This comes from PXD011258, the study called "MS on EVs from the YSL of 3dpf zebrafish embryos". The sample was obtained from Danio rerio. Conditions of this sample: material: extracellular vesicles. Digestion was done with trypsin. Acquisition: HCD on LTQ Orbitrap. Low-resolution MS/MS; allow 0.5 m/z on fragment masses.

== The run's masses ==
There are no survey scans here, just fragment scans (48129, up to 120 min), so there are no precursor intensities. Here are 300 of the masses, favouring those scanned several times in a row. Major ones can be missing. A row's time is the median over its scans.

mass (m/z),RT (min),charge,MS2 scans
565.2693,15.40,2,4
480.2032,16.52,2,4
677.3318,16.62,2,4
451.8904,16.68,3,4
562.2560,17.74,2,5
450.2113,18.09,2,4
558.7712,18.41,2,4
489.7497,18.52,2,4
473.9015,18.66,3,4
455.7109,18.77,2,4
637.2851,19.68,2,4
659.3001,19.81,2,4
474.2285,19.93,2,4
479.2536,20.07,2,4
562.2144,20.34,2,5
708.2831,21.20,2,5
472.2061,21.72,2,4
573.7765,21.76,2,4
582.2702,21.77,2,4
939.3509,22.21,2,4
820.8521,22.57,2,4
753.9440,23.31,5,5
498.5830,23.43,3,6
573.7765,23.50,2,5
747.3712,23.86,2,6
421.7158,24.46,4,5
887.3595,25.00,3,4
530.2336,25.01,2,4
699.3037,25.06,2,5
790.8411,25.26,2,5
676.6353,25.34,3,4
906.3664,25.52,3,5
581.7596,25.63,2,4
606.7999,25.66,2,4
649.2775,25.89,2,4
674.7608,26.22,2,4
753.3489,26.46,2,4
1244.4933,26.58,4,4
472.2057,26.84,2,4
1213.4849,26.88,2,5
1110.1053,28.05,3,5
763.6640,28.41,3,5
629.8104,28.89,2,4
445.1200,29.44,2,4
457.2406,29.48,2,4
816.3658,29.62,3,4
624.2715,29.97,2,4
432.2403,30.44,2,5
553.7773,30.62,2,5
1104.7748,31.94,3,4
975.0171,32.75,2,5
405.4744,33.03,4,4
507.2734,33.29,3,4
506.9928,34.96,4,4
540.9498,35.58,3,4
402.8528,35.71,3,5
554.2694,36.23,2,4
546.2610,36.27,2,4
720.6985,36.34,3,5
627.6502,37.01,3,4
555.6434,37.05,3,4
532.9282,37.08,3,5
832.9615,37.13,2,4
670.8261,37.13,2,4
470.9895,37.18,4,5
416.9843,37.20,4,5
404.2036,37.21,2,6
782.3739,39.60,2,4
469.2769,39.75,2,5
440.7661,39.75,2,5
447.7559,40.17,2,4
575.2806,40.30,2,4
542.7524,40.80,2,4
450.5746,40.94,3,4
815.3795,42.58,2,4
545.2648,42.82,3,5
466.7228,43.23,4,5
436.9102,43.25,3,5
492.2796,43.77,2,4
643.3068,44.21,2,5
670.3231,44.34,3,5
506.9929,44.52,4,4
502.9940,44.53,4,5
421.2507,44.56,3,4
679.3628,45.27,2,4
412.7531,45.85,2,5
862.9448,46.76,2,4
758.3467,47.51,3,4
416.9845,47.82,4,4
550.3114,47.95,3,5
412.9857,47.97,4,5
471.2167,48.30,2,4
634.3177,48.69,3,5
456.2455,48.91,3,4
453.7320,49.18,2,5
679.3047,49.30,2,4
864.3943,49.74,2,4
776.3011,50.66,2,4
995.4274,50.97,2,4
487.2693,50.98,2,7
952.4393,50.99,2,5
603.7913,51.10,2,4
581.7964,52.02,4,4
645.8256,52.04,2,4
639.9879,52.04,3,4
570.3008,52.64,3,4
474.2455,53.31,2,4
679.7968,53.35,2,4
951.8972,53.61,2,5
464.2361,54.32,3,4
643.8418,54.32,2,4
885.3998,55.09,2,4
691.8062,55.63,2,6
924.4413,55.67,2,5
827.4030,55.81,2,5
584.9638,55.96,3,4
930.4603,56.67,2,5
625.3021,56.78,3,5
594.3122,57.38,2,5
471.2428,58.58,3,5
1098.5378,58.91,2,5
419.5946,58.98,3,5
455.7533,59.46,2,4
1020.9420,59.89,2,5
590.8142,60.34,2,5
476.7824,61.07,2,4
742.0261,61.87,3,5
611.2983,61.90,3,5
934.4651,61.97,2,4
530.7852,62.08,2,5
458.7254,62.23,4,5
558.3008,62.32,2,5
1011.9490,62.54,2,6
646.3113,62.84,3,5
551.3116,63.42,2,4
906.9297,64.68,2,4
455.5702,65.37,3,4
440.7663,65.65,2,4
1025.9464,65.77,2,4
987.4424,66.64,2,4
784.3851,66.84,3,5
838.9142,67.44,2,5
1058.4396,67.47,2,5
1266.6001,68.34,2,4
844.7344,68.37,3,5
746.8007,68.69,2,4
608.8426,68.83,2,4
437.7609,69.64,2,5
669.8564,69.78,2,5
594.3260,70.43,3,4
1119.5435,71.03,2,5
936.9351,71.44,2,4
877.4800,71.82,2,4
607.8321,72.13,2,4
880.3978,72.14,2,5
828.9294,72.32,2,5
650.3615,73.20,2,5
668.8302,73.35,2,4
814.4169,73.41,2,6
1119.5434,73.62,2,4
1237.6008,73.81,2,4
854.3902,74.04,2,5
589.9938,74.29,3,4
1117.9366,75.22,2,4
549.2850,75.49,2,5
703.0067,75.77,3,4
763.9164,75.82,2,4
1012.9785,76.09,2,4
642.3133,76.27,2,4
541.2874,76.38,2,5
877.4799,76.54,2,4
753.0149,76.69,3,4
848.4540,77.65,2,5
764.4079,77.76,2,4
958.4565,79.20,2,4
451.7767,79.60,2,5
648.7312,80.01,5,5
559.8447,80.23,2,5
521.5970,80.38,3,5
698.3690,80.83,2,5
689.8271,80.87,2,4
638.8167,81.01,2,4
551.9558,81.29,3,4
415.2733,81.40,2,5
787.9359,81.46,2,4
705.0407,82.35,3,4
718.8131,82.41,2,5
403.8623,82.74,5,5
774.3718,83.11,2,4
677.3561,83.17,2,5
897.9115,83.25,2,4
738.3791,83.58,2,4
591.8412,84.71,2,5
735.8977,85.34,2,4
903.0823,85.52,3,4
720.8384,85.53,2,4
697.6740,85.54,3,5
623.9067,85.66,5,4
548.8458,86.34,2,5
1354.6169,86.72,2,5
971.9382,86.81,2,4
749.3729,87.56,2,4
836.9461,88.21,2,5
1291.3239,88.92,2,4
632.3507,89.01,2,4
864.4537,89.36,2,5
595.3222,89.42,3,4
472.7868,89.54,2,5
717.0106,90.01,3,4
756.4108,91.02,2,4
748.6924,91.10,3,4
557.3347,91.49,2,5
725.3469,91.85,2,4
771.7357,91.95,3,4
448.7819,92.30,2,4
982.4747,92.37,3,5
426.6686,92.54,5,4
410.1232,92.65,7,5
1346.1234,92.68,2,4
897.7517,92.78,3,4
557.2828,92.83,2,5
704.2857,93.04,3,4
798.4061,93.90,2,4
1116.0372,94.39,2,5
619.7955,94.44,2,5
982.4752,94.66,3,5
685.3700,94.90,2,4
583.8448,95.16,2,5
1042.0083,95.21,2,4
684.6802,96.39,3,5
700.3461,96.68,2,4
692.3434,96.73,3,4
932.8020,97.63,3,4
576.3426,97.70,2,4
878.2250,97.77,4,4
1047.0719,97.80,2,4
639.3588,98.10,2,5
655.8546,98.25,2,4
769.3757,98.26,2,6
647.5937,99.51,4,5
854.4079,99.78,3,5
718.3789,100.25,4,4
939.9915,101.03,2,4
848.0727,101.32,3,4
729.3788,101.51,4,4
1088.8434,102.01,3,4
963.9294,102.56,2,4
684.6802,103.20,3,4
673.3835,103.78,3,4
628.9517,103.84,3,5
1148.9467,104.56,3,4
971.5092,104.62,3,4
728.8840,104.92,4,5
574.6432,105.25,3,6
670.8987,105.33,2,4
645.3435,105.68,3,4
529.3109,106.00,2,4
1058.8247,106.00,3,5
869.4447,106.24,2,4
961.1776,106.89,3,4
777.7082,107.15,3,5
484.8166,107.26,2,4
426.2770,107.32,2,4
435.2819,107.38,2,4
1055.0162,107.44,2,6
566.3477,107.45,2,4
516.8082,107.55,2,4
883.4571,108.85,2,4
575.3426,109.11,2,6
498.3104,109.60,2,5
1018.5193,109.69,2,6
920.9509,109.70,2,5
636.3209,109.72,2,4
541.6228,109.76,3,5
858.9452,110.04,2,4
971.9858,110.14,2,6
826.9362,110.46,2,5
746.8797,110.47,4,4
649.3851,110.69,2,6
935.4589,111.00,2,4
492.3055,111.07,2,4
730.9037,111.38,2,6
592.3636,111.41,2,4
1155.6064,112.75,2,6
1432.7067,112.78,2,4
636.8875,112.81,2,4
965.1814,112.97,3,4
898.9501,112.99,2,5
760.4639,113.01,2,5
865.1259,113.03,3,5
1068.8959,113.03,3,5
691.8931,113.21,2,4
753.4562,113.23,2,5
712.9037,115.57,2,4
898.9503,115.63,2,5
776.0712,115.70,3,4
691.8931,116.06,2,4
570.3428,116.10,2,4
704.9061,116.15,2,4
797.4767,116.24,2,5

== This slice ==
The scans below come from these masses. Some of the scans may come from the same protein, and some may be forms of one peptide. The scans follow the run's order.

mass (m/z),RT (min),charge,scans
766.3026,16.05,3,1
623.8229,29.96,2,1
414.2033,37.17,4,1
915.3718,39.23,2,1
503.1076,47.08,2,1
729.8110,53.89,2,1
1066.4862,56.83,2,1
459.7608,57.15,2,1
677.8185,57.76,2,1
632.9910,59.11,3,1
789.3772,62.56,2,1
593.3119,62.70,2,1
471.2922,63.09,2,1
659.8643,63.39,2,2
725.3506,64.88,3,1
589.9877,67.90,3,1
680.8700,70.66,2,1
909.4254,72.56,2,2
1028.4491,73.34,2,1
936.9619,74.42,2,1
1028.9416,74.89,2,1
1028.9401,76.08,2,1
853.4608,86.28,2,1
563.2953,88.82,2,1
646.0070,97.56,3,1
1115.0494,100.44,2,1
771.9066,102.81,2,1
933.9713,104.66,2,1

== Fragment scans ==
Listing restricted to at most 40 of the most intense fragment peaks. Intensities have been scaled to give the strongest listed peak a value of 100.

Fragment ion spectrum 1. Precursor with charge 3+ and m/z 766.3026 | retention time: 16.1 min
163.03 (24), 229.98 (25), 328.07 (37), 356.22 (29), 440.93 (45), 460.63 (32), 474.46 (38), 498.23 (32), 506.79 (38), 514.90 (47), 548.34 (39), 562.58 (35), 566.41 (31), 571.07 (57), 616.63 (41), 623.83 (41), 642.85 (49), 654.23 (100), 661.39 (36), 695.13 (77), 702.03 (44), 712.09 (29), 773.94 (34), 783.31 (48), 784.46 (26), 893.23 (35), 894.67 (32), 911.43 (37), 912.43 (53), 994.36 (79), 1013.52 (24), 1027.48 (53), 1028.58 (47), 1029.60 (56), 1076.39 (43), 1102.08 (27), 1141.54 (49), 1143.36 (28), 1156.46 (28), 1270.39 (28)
First choice: (ac)-HQEEESETEEDEEDTPGHK - 65%
Marked peaks:
506.79 → b(8)^2+
566.41 → b(4)
571.07 → b(9)^2+
654.23 → y(6)
695.13 → b(5)
712.09 → b(18)-NH3^3+ or b(18)-H2O^3+
783.31 → y(7)
784.46 → y(7) 13C
911.43 → b(7)
912.43 → y(8)
994.36 → b(8)-H2O
1027.48 → y(9)
1076.39 → b(18)^2+
1141.54 → b(9)
1156.46 → y(10)
1270.39 → b(10)

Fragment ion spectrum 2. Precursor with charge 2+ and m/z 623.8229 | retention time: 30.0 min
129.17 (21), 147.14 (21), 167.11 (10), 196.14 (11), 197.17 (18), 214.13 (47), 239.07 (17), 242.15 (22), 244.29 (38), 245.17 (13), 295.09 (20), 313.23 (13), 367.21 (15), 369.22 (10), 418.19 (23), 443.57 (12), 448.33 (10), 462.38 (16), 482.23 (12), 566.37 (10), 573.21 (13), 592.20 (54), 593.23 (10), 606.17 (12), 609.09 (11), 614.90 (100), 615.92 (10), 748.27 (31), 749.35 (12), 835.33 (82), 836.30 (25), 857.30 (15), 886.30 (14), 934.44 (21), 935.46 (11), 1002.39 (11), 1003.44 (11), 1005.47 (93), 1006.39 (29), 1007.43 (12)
First choice: QIAVSSQDSVGR - 90%
Marked peaks:
214.13 → a(2) or y(2)-H2O
242.15 → b(2)
295.09 → b(3)-H2O
313.23 → b(3)
418.19 → y(4)
482.23 → b(5)-NH3
614.90 → parent-H2O^2+
748.27 → y(7)
749.35 → y(7) 13C
835.33 → y(8)
836.30 → y(8) 13C
934.44 → y(9)
935.46 → y(9) 13C
1005.47 → y(10)
1006.39 → y(10) 13C

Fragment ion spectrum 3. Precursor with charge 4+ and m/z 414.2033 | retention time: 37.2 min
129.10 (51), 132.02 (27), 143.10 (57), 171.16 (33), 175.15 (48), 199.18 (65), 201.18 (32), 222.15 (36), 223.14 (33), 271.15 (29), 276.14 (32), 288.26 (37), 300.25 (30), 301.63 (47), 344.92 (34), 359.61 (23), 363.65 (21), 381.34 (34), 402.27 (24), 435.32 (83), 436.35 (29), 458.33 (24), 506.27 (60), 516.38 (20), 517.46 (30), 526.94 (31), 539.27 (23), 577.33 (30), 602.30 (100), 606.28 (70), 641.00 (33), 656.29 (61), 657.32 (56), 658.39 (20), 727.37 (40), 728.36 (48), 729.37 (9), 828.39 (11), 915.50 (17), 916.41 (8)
First choice: (ac)-LENLSGGHSDRPSSR - 60%
Marked peaks:
132.02 → y(2)^2+
175.15 → y(1)
359.61 → y(6)^2+
526.94 → b(10)^2+
602.30 → y(5)
656.29 → b(6)

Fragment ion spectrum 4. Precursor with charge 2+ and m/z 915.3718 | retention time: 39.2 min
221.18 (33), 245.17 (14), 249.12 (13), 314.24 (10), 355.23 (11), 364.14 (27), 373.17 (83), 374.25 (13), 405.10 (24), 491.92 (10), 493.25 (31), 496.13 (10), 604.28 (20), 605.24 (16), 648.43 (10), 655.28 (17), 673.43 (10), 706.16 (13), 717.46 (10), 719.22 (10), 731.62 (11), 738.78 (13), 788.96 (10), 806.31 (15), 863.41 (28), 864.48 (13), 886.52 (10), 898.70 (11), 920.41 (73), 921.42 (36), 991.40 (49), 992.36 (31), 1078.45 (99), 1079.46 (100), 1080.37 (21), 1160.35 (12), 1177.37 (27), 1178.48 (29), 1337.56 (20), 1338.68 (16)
First choice: TFDEC(cam)VSAGGSDC(cam)APEK - 99%
Marked peaks:
221.18 → a(2)
249.12 → b(2)
355.23 → y(3)-H2O
364.14 → b(3)
373.17 → y(3)
374.25 → y(3) 13C
493.25 → b(4)
496.13 → y(10)^2+
604.28 → y(5)
719.22 → y(6)
806.31 → y(7)
863.41 → y(8)
864.48 → y(8) 13C
920.41 → y(9)
921.42 → y(9) 13C
991.40 → y(10)
992.36 → y(10) 13C
1078.45 → y(11)
1177.37 → y(12)
1337.56 → y(13)
1338.68 → y(13) 13C

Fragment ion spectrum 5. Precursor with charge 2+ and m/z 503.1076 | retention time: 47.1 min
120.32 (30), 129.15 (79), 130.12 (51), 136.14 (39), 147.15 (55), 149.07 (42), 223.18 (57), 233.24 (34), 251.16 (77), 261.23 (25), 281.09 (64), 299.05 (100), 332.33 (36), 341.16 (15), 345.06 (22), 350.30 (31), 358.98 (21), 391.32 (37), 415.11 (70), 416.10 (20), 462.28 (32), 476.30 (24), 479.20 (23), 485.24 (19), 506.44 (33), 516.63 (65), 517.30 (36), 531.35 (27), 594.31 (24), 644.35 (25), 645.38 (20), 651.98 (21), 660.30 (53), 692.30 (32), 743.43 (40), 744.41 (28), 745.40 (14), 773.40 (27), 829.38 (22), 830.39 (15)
First choice: unknown

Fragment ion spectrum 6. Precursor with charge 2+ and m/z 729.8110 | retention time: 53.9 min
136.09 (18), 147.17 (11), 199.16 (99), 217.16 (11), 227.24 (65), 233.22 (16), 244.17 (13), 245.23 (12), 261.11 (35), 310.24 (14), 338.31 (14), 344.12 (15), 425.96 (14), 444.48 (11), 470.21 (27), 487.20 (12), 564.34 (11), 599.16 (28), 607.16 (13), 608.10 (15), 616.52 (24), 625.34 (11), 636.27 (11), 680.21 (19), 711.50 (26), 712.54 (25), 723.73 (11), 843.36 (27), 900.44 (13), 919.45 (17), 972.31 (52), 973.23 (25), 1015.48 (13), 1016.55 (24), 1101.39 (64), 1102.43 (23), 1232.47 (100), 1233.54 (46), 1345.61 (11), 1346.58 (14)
First choice: LLMEEDEEC(cam)YK - 99%
Marked peaks:
136.09 → imm(Y)
147.17 → y(1)
199.16 → a(2)
227.24 → b(2)
310.24 → y(2)
470.21 → y(3)
487.20 → b(4)
599.16 → y(4)
843.36 → y(6)
972.31 → y(7)
973.23 → y(7) 13C
1101.39 → y(8)
1102.43 → y(8) 13C
1232.47 → y(9)
1233.54 → y(9) 13C
1345.61 → y(10)

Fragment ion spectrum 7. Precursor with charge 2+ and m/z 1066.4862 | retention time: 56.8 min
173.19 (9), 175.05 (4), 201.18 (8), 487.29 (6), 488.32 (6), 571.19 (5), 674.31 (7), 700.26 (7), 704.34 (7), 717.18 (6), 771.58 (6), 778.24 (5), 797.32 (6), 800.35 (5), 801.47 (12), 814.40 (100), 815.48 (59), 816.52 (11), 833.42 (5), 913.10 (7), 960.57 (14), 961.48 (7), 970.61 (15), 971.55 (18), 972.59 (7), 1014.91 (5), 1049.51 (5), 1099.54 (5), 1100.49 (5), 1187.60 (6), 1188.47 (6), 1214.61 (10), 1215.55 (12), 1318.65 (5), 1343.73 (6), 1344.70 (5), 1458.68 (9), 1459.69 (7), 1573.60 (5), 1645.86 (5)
First choice: SIEGTADDEDEGVPTEQAIR - 99%
Marked peaks:
173.19 → a(2)
175.05 → y(1)
201.18 → b(2)
487.29 → y(4)
488.32 → b(5)
674.31 → b(7)
814.40 → y(7)
815.48 → y(7) 13C
970.61 → y(9)
1099.54 → y(10)
1214.61 → y(11)
1318.65 → b(13)
1343.73 → y(12)
1344.70 → y(12) 13C
1458.68 → y(13)
1459.69 → y(13) 13C
1573.60 → y(14)
1645.86 → b(16)

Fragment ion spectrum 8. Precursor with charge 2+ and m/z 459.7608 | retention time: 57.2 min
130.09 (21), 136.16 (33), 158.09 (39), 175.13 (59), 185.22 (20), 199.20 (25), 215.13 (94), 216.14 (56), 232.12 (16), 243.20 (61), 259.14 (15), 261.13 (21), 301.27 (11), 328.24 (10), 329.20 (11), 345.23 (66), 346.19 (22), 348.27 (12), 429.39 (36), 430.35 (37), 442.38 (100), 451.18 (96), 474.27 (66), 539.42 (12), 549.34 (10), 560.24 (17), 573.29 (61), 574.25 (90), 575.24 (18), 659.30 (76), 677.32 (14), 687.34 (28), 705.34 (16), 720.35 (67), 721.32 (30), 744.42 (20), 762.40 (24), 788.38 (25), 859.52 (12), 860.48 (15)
First choice: (ac)-RFVEIGR - 90%
Marked peaks:
158.09 → y(1)-NH3
175.13 → y(1)
199.20 → b(1)
215.13 → y(2)-NH3
232.12 → y(2)
328.24 → y(3)-NH3 or b(2)-H2O
329.20 → b(2)-NH3
345.23 → y(3)
346.19 → b(2)
474.27 → y(4)
573.29 → y(5)
574.25 → b(4)
575.24 → b(4) 13C
687.34 → b(5)
720.35 → y(6)
721.32 → y(6) 13C
744.42 → b(6)

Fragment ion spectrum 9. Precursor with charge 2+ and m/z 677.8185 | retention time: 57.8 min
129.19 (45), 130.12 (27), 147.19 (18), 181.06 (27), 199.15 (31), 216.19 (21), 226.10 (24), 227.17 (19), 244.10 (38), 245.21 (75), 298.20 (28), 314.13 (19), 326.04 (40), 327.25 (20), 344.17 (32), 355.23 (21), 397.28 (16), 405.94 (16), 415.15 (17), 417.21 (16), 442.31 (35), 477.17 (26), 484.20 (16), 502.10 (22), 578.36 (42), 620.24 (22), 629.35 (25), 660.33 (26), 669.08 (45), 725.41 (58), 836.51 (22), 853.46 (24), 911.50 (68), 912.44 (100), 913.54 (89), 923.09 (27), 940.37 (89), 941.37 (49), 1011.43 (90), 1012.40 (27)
First choice: EDVASQFTC(cam)VAK - 99%
Marked peaks:
129.19 → y(1)-H2O
147.19 → y(1)
245.21 → b(2)
326.04 → b(3)-H2O
344.17 → b(3)
397.28 → b(4)-H2O
415.15 → b(4)
477.17 → y(4)
484.20 → b(5)-H2O
502.10 → b(5)
578.36 → y(5)
669.08 → parent-H2O^2+
725.41 → y(6)
836.51 → y(7)-NH3
853.46 → y(7)
940.37 → y(8)
941.37 → y(8) 13C
1011.43 → y(9)
1012.40 → y(9) 13C

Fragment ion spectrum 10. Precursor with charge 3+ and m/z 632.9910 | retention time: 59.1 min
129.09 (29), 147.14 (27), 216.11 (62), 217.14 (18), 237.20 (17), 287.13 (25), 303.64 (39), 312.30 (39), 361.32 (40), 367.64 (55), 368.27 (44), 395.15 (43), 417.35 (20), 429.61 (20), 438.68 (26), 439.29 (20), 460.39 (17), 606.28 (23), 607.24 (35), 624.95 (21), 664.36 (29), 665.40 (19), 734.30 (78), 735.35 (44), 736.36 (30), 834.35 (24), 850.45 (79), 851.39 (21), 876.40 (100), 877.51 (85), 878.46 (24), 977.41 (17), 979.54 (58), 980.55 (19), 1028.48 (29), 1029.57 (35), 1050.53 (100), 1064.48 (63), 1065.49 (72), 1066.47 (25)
First choice: HVTGPNQVSTPDTFQIR - 99%
Marked peaks:
237.20 → b(2)
303.64 → b(6)^2+
367.64 → b(7)^2+
395.15 → b(4)
417.35 → b(8)^2+
438.68 → y(7)^2+
606.28 → b(6)
664.36 → y(5)
734.30 → b(7)
735.35 → b(7) 13C
876.40 → y(7)
977.41 → y(8)
1064.48 → y(9)

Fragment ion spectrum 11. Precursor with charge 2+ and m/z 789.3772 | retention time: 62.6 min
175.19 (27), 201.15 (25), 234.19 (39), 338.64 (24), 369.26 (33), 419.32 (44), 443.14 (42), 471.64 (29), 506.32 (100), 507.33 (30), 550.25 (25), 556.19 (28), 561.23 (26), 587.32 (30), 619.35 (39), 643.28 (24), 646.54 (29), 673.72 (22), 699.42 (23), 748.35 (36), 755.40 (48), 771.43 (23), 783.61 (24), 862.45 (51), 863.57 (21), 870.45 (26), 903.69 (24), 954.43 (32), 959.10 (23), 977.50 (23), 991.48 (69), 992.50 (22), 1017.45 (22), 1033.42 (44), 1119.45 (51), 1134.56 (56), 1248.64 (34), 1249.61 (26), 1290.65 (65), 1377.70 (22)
First choice: LSEEQENEISPFR - 99%
Marked peaks:
175.19 → y(1)
201.15 → b(2)
419.32 → y(3)
506.32 → y(4)
507.33 → y(4) 13C
587.32 → b(5)
619.35 → y(5)
748.35 → y(6)
862.45 → y(7)
863.57 → y(7) 13C
991.48 → y(8)
992.50 → y(8) 13C
1119.45 → y(9)
1248.64 → y(10)
1249.61 → y(10) 13C
1377.70 → y(11)

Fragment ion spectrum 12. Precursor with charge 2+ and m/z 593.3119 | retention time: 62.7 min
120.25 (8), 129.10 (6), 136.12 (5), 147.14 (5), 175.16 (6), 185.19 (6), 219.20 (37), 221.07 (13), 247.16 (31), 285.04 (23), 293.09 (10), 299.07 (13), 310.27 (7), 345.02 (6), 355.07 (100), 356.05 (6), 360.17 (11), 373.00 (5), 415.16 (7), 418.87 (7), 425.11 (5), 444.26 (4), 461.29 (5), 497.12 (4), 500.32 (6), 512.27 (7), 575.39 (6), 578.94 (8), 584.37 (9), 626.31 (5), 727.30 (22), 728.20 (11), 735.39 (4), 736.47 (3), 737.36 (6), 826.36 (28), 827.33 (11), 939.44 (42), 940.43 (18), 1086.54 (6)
First choice: VFLVTNSDYK - 99%
Marked peaks:
120.25 → imm(F)
129.10 → y(1)-H2O
136.12 → imm(Y)
147.14 → y(1)
219.20 → a(2)
247.16 → b(2)
293.09 → y(2)-NH3
310.27 → y(2)
355.07 → y(6)-H2O^2+
360.17 → b(3)
425.11 → y(3)
461.29 → y(8)-H2O^2+
512.27 → y(4)
584.37 → parent-H2O^2+
626.31 → y(5)
727.30 → y(6)
728.20 → y(6) 13C
826.36 → y(7)
827.33 → y(7) 13C
939.44 → y(8)
940.43 → y(8) 13C
1086.54 → y(9)

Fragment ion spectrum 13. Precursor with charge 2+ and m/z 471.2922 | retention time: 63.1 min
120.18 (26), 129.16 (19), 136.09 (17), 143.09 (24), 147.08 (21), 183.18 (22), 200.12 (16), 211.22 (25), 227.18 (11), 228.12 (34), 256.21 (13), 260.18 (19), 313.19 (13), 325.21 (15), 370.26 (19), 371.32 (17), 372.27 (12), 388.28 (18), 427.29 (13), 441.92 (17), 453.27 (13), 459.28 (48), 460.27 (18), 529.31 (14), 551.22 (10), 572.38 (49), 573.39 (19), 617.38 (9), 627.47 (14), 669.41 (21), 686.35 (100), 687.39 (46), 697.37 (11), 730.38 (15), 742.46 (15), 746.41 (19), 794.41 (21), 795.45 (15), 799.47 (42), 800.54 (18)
First choice: AAINLAQLK - 99%
Marked peaks:
129.16 → y(1)-H2O
143.09 → b(2)
147.08 → y(1)
228.12 → a(3)
256.21 → b(3)
260.18 → y(2)
370.26 → b(4) or y(3)-H2O
388.28 → y(3)
459.28 → y(4)
460.27 → y(4) 13C
572.38 → y(5)
573.39 → y(5) 13C
669.41 → y(6)-NH3
686.35 → y(6)
687.39 → y(6) 13C
799.47 → y(7)
800.54 → y(7) 13C

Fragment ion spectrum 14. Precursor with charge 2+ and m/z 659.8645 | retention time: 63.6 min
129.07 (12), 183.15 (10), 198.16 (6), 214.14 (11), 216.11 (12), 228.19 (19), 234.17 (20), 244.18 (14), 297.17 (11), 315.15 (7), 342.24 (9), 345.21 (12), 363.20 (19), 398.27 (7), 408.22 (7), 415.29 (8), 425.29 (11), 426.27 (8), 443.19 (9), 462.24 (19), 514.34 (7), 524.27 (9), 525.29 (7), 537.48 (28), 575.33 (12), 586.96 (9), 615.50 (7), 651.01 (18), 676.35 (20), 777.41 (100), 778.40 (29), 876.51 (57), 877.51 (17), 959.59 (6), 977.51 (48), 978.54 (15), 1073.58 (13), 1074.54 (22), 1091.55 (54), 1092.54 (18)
First choice: AGVNTVTTLVESK - 99%
Marked peaks:
129.07 → b(2)
216.11 → y(2)-H2O
228.19 → b(3)
234.17 → y(2)
342.24 → b(4)
345.21 → y(3)-H2O
363.20 → y(3)
415.29 → a(5)
425.29 → b(5)-H2O
443.19 → b(5)
462.24 → y(4)
514.34 → a(6)
524.27 → b(6)-H2O
537.48 → y(10)-H2O^2+
575.33 → y(5)
586.96 → y(11)-H2O^2+
651.01 → parent-H2O^2+
676.35 → y(6)
777.41 → y(7)
778.40 → y(7) 13C
876.51 → y(8)
877.51 → y(8) 13C
959.59 → y(9)-H2O
977.51 → y(9)
978.54 → y(9) 13C
1073.58 → y(10)-H2O
1074.54 → y(10)-NH3
1091.55 → y(10)
1092.54 → y(10) 13C

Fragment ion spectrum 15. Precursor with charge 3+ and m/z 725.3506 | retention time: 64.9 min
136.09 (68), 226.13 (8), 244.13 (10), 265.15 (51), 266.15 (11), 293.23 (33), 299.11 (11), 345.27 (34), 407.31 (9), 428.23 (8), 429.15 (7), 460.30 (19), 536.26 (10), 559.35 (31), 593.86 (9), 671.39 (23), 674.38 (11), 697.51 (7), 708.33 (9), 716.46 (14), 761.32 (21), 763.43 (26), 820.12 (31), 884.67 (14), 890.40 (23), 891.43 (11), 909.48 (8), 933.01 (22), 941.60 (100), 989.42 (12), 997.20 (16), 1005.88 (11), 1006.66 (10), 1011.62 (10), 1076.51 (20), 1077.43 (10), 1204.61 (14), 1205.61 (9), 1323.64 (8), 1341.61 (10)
First choice: YENELALHQSVESDVN(deam)GLR - 99%
Marked peaks:
136.09 → imm(Y)
265.15 → a(2)
293.23 → b(2)
345.27 → y(3)
407.31 → b(3)
460.30 → y(4)
536.26 → b(4)
559.35 → y(5)
671.39 → y(12)^2+
674.38 → y(6)
761.32 → y(7)
763.43 → y(14)^2+
820.12 → y(15)^2+
884.67 → y(16)^2+
890.40 → y(8)
891.43 → y(8) 13C
941.60 → y(17)^2+
989.42 → y(9)
997.20 → y(18)-H2O^2+
1005.88 → y(18)^2+
1076.51 → y(10)
1077.43 → y(10) 13C
1204.61 → y(11)
1205.61 → y(11) 13C
1323.64 → y(12)-H2O
1341.61 → y(12)

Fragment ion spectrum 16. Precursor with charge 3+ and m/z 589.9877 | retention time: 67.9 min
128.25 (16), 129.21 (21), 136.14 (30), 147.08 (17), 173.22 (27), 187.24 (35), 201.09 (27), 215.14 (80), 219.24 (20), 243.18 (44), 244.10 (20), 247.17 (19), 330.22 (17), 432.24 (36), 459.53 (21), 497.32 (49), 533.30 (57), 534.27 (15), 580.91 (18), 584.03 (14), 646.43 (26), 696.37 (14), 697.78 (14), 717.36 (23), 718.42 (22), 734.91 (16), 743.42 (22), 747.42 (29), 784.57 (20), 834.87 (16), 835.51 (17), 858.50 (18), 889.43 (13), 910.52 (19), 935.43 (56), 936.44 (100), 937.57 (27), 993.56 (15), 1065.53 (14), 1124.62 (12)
First choice: VTVTDKDVYTLTGVTR - 99%
Marked peaks:
136.14 → imm(Y)
173.22 → a(2)
201.09 → b(2)
432.24 → y(4)
533.30 → y(5)
534.27 → y(5) 13C
584.03 → parent-H2O^3+
646.43 → y(6)
697.78 → b(13)^2+
734.91 → y(13)^2+
747.42 → y(7)
784.57 → y(14)^2+
834.87 → y(15)^2+
858.50 → b(8)
910.52 → y(8)
1124.62 → y(10)

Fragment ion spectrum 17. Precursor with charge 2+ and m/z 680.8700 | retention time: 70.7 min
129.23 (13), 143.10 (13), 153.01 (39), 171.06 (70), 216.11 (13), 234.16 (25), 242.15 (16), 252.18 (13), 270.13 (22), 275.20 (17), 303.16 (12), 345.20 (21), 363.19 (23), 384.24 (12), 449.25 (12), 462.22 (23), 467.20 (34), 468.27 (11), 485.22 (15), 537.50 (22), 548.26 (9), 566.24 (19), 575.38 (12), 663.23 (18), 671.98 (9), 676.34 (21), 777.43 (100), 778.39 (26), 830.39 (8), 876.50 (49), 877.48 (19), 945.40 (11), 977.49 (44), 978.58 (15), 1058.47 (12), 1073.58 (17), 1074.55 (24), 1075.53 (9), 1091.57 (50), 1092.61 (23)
Compared with scan 14, the neutral mass is about 42.01 Da heavier. Shared peaks include scan 14's y(3), y(4), y(5), y(6), y(7), y(8), y(9) and y(10). Moved by the same mass: scan 14's b(2) to 171.06, b(3) to 270.13, b(4) to 384.24, b(5) to 485.22.
First choice: (ac)-AGVNTVTTLVESK - 85%
Marked peaks:
143.10 → a(2)
153.01 → b(2)-H2O
171.06 → b(2)
216.11 → y(2)-H2O
234.16 → y(2)
242.15 → a(3)
252.18 → b(3)-H2O
270.13 → b(3)
345.20 → y(3)-H2O
363.19 → y(3)
384.24 → b(4)
462.22 → y(4)
467.20 → b(5)-H2O
485.22 → b(5)
566.24 → b(6)-H2O
575.38 → y(5)
671.98 → parent-H2O^2+
676.34 → y(6)
777.43 → y(7)
778.39 → y(7) 13C
876.50 → y(8)
877.48 → y(8) 13C
977.49 → y(9)
978.58 → y(9) 13C
1073.58 → y(10)-H2O
1074.55 → y(10)-NH3
1075.53 → y(10)-NH3 13C
1091.57 → y(10)
1092.61 → y(10) 13C

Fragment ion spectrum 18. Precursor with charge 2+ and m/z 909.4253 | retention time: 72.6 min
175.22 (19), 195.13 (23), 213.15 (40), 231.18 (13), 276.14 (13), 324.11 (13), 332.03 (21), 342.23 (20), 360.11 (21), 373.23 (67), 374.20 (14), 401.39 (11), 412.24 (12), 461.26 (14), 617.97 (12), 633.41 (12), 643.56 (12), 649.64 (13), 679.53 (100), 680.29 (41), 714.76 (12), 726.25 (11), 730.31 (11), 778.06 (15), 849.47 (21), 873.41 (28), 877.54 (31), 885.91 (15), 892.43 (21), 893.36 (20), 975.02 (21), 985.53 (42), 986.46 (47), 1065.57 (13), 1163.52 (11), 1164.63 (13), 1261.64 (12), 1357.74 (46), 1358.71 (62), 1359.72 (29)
First choice: (ac)-STETPPDQAAEYIPEK - 99%
Marked peaks:
213.15 → b(2)-H2O
231.18 → b(2)
276.14 → y(2)
332.03 → a(3)
342.23 → b(3)-H2O
360.11 → b(3)
373.23 → y(3)
374.20 → y(3) 13C
461.26 → b(4)
679.53 → y(12)^2+
849.47 → y(7)
1163.52 → y(10)
1357.74 → y(12)

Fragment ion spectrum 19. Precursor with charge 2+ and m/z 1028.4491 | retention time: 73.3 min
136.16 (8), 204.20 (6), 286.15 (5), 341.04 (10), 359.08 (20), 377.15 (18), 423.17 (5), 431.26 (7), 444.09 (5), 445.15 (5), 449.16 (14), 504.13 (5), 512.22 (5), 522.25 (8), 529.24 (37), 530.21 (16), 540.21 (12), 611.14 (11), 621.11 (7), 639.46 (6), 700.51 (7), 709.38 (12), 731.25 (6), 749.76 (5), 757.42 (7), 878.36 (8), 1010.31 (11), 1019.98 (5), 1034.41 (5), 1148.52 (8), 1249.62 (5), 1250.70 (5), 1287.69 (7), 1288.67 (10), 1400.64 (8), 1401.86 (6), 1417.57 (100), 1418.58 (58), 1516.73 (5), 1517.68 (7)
First choice: ESC(cam)YVPATNGVFSDPC(cam)PR - 99%
Marked peaks:
136.16 → imm(Y)
359.08 → b(3)-H2O
377.15 → b(3)
522.25 → b(4)-H2O
529.24 → y(4)
530.21 → y(4) 13C
540.21 → b(4)
611.14 → a(5)
621.11 → b(5)-H2O
700.51 → y(13)-H2O^2+
709.38 → y(13)^2+
731.25 → y(6)
749.76 → y(14)-H2O^2+
878.36 → y(7)
1034.41 → y(9)
1148.52 → y(10)
1249.62 → y(11)
1400.64 → y(13)-NH3
1417.57 → y(13)
1418.58 → y(13) 13C
1516.73 → y(14)

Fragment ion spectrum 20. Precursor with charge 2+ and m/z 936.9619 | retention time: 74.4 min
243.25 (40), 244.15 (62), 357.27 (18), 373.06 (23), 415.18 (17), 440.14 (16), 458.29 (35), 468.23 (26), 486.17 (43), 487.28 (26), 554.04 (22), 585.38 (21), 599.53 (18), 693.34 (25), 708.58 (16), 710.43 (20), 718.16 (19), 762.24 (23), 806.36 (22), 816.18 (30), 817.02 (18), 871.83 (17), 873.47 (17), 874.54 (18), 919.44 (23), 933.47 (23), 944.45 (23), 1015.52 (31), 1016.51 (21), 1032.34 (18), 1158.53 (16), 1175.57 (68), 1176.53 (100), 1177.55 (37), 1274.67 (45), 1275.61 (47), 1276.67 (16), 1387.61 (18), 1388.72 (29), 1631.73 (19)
First choice: IEGDAIVC(cam)AAYSHELPK - 99%
Marked peaks:
243.25 → b(2)
244.15 → y(2)
357.27 → y(3)
415.18 → b(4)
458.29 → a(5)
468.23 → b(5)-H2O
486.17 → b(5) or y(4)
693.34 → y(6)-NH3
710.43 → y(6)
816.18 → y(15)^2+
873.47 → y(7)
944.45 → y(8)
1015.52 → y(9)
1016.51 → y(9) 13C
1158.53 → y(10)-NH3
1175.57 → y(10)
1274.67 → y(11)
1387.61 → b(13) or y(12)

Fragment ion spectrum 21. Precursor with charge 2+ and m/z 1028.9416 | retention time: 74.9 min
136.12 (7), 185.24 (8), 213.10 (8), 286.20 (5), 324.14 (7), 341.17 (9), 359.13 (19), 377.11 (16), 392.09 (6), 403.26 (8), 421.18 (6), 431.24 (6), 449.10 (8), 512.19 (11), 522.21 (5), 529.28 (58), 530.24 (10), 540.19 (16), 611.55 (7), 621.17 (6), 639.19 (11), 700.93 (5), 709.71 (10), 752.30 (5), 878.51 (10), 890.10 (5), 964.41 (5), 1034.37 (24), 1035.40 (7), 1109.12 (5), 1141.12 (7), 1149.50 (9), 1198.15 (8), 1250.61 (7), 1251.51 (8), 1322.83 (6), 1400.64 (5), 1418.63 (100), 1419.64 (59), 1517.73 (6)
Relative to scan 19, the neutral mass is about 0.99 Da heavier. Recurring here: that scan's b(3), b(4), y(4), y(7), y(9) and y(13)^2+.
First choice: ESC(cam)YVPATN(deam)GVFSDPC(cam)PR - 98%
Marked peaks:
136.12 → imm(Y)
359.13 → b(3)-H2O
377.11 → b(3)
512.19 → a(4) or y(4)-NH3
522.21 → b(4)-H2O
529.28 → y(4)
530.24 → y(4) 13C
540.19 → b(4)
621.17 → b(5)-H2O
639.19 → b(5)
700.93 → y(13)-H2O^2+
709.71 → y(13)^2+
878.51 → y(7)
964.41 → y(17)^2+
1034.37 → y(9)
1035.40 → y(9) 13C
1149.50 → y(10)
1250.61 → y(11)
1400.64 → y(13)-H2O
1418.63 → y(13)
1419.64 → y(13) 13C
1517.73 → y(14)

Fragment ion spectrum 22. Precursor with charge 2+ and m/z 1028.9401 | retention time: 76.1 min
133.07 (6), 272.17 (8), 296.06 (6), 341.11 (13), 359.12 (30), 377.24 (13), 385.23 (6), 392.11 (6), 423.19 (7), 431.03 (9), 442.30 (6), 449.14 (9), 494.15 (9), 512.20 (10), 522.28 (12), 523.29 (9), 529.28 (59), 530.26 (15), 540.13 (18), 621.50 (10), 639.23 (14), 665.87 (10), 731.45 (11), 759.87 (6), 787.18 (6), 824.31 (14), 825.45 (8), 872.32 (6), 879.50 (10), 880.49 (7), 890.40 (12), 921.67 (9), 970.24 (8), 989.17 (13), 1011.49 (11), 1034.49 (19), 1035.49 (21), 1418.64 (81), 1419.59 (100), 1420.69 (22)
The same precursor as scan 21. The peaks in common include scan 21's b(3), b(4), b(5), y(4), y(9) and y(13).
First choice: ESC(cam)YVPATN(deam)GVFSDPC(cam)PR - 75%
Marked peaks:
272.17 → y(2)
359.12 → b(3)-H2O
377.24 → b(3)
512.20 → a(4) or y(4)-NH3
522.28 → b(4)-H2O
529.28 → y(4)
530.26 → y(4) 13C
540.13 → b(4)
639.23 → b(5)
731.45 → y(6)
890.40 → b(8)-H2O
1034.49 → y(9)
1418.64 → y(13)

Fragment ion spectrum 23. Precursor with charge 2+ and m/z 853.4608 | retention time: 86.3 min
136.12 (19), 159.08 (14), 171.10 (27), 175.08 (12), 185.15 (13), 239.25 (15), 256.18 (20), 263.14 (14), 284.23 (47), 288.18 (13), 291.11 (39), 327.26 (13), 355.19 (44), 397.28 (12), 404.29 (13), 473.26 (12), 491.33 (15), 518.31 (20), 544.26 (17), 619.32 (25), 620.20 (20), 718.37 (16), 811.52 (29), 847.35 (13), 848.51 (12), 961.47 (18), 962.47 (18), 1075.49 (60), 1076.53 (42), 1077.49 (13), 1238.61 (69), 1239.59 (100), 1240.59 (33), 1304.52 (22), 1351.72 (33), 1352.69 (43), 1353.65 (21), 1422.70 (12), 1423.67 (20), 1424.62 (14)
First choice: VALALYNNEVTTEIR - 99%
Marked peaks:
136.12 → imm(Y)
171.10 → b(2)
175.08 → y(1)
256.18 → a(3)
284.23 → b(3)
288.18 → y(2)
327.26 → a(4)
355.19 → b(4)
518.31 → y(4)
619.32 → y(5)
718.37 → y(6)
847.35 → y(7)
961.47 → y(8)
1075.49 → y(9)
1076.53 → y(9) 13C
1238.61 → y(10)
1351.72 → y(11)
1422.70 → y(12)

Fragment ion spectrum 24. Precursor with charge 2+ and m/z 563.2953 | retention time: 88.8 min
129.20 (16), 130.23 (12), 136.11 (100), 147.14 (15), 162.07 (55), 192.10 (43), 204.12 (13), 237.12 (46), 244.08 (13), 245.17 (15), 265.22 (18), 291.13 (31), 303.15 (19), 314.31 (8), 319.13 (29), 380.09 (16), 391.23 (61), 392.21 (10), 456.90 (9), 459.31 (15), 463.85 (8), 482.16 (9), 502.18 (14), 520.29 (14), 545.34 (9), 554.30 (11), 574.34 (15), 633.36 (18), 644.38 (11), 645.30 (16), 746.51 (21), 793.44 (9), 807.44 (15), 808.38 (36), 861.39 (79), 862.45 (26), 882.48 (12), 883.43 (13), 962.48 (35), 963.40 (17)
First choice: YTDLLEPFK - 99%
Marked peaks:
147.14 → y(1)
237.12 → a(2)
265.22 → b(2)
380.09 → b(3)
391.23 → y(3)
392.21 → y(3) 13C
520.29 → y(4)
554.30 → parent-H2O^2+
633.36 → y(5)
746.51 → y(6)
861.39 → y(7)
862.45 → y(7) 13C
962.48 → y(8)
963.40 → y(8) 13C

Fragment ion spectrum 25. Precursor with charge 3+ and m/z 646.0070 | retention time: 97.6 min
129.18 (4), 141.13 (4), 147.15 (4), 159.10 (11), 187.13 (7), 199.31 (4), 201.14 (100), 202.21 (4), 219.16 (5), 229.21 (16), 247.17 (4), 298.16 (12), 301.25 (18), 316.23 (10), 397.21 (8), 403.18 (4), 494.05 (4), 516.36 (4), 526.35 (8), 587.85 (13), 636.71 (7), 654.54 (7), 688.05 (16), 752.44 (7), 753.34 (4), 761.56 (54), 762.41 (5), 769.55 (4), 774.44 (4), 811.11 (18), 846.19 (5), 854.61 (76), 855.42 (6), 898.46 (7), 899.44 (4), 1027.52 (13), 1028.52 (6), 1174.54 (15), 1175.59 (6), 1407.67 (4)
First choice: DISVFSLFEEDKPKPGK - 99%
Marked peaks:
129.18 → y(1)-H2O
147.15 → y(1)
187.13 → y(2)-NH3
201.14 → a(2)
229.21 → b(2)
298.16 → b(3)-H2O
301.25 → y(3)
316.23 → b(3)
397.21 → b(4)-H2O
526.35 → y(5)
587.85 → y(10)^2+
654.54 → y(6)
688.05 → y(12)^2+
761.56 → y(13)^2+
769.55 → y(7)
811.11 → y(14)^2+
854.61 → y(15)^2+
898.46 → y(8)
899.44 → y(8) 13C
1027.52 → y(9)
1028.52 → y(9) 13C
1174.54 → y(10)
1175.59 → y(10) 13C

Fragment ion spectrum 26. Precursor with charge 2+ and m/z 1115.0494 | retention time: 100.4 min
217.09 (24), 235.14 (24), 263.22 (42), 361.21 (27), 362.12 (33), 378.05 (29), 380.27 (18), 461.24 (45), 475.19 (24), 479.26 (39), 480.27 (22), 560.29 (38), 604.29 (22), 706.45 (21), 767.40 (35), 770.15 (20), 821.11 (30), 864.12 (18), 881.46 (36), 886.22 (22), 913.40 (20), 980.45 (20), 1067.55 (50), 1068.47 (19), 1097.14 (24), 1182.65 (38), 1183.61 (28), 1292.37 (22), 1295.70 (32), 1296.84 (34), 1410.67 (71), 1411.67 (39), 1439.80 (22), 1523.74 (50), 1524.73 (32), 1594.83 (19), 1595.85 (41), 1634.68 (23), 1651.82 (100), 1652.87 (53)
First choice: VYDTVGALDLDSVNYENTLK - 99%
Marked peaks:
235.14 → a(2)
263.22 → b(2)
361.21 → y(3)
378.05 → b(3)
461.24 → b(4)-H2O
475.19 → y(4)
479.26 → b(4)
560.29 → b(5)-H2O
604.29 → y(5)
706.45 → b(7)
767.40 → y(6)
881.46 → y(7)
980.45 → y(8)
1067.55 → y(9)
1068.47 → y(9) 13C
1182.65 → y(10)
1183.61 → y(10) 13C
1295.70 → y(11)
1410.67 → y(12)
1411.67 → y(12) 13C
1523.74 → y(13)
1524.73 → y(13) 13C
1594.83 → y(14)
1651.82 → y(15)
1652.87 → y(15) 13C

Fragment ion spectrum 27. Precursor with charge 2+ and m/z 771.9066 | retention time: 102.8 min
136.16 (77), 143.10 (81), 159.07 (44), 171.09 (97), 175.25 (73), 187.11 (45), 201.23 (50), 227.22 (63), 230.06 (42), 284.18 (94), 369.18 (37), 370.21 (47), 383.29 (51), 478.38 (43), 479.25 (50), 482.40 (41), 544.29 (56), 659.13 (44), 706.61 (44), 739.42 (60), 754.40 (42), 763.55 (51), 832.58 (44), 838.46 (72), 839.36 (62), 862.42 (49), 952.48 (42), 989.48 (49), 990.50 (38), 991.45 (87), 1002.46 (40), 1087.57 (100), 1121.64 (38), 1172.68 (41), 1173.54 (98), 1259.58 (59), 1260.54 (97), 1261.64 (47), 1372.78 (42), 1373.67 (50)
First choice: AVLSGNYVNFGVFR - 99%
Marked peaks:
136.16 → imm(Y)
143.10 → a(2)
171.09 → b(2)
175.25 → y(1)
284.18 → b(3)
478.38 → y(4)
739.42 → y(6)
838.46 → y(7)
1172.68 → y(10)
1259.58 → y(11)
1372.78 → y(12)

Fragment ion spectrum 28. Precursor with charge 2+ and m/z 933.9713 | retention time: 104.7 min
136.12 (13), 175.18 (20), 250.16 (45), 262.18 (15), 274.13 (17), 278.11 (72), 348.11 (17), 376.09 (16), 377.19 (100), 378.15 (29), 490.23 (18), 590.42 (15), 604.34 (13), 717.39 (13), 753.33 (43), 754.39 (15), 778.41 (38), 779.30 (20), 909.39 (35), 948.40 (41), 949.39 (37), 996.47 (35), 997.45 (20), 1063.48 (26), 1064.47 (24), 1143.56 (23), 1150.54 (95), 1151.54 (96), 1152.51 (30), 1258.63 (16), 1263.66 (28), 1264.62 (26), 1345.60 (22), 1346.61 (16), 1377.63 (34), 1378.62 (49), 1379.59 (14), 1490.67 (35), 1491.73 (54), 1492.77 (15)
First choice: NYVLNISDGIGNFGEVR - 99%
Marked peaks:
136.12 → imm(Y)
175.18 → y(1)
250.16 → a(2)
274.13 → y(2)
278.11 → b(2)
377.19 → b(3)
378.15 → b(3) 13C
490.23 → b(4)
604.34 → b(5)
717.39 → b(6)
778.41 → y(7)
779.30 → y(7) 13C
948.40 → y(9)
1063.48 → y(10)
1150.54 → y(11)
1263.66 → y(12)
1264.62 → y(12) 13C
1377.63 → y(13)
1490.67 → y(14)

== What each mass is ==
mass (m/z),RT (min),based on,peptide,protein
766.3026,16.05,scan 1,(ac)-HQEEESETEEDEEDTPGHK (uncertain),"FLG2 of Homo sapiens, a contaminant, if the peptide is right"
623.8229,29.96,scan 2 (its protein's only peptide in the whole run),QIAVSSQDSVGR,aldh18a1 (rests on one peptide)
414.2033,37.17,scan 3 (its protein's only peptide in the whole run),(ac)-LENLSGGHSDRPSSR (uncertain),"prr5a, if the peptide is right (rests on one peptide)"
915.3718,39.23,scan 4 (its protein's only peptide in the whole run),TFDEC(cam)VSAGGSDC(cam)APEK,hs2st1a (rests on one peptide)
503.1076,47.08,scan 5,unknown,-
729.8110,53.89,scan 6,LLMEEDEEC(cam)YK,rpl5b
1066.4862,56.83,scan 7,SIEGTADDEDEGVPTEQAIR,pds5b
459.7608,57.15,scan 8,(ac)-RFVEIGR,rpl14
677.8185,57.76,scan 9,EDVASQFTC(cam)VAK,alcama
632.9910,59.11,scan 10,HVTGPNQVSTPDTFQIR,alcama
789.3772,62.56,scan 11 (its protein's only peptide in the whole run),LSEEQENEISPFR,slc24a4a (rests on one peptide)
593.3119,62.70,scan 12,VFLVTNSDYK,nt5c2a
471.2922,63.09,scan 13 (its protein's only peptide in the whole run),AAINLAQLK,gpr107 (rests on one peptide)
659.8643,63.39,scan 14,AGVNTVTTLVESK,rpl7a
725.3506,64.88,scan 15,YENELALHQSVESDVN(deam)GLR,-
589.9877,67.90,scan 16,VTVTDKDVYTLTGVTR,alcama
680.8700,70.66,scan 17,(ac)-AGVNTVTTLVESK,rpl7a
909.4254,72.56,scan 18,(ac)-STETPPDQAAEYIPEK,cstf3
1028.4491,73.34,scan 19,ESC(cam)YVPATNGVFSDPC(cam)PR,si:ch73-189n23.1
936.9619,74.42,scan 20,IEGDAIVC(cam)AAYSHELPK,a variant or close relative of rpl5b
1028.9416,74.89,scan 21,ESC(cam)YVPATN(deam)GVFSDPC(cam)PR,si:ch73-189n23.1
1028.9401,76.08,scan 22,ESC(cam)YVPATN(deam)GVFSDPC(cam)PR (uncertain),"si:ch73-189n23.1, if the peptide is right"
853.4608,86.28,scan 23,VALALYNNEVTTEIR,col6a3
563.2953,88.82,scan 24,YTDLLEPFK,col6a3
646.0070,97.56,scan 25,DISVFSLFEEDKPKPGK,alcama
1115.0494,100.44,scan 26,VYDTVGALDLDSVNYENTLK,thop1
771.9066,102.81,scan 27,AVLSGNYVNFGVFR,xpo7
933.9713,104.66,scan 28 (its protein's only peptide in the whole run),NYVLNISDGIGNFGEVR,slc6a9 (rests on one peptide)

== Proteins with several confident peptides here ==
- Scans 6 and 20: 2 peptides of Large ribosomal subunit protein uL18 (rpl5b, Q6IQB1) or of its close relatives.
- Scans 9, 10, 16 and 25: 4 peptides of CD166 antigen homolog A (alcama, Q90460). These scans cover residues 209-237, 283-298 and 482-498 of its 564 residues.
- Scans 23 and 24: 2 peptides of Uncharacterized protein col6a3 isoform X1 (col6a3, A0AC58GGD6). These scans cover residues 12479-12487 and 13017-13031 of its 13818 residues.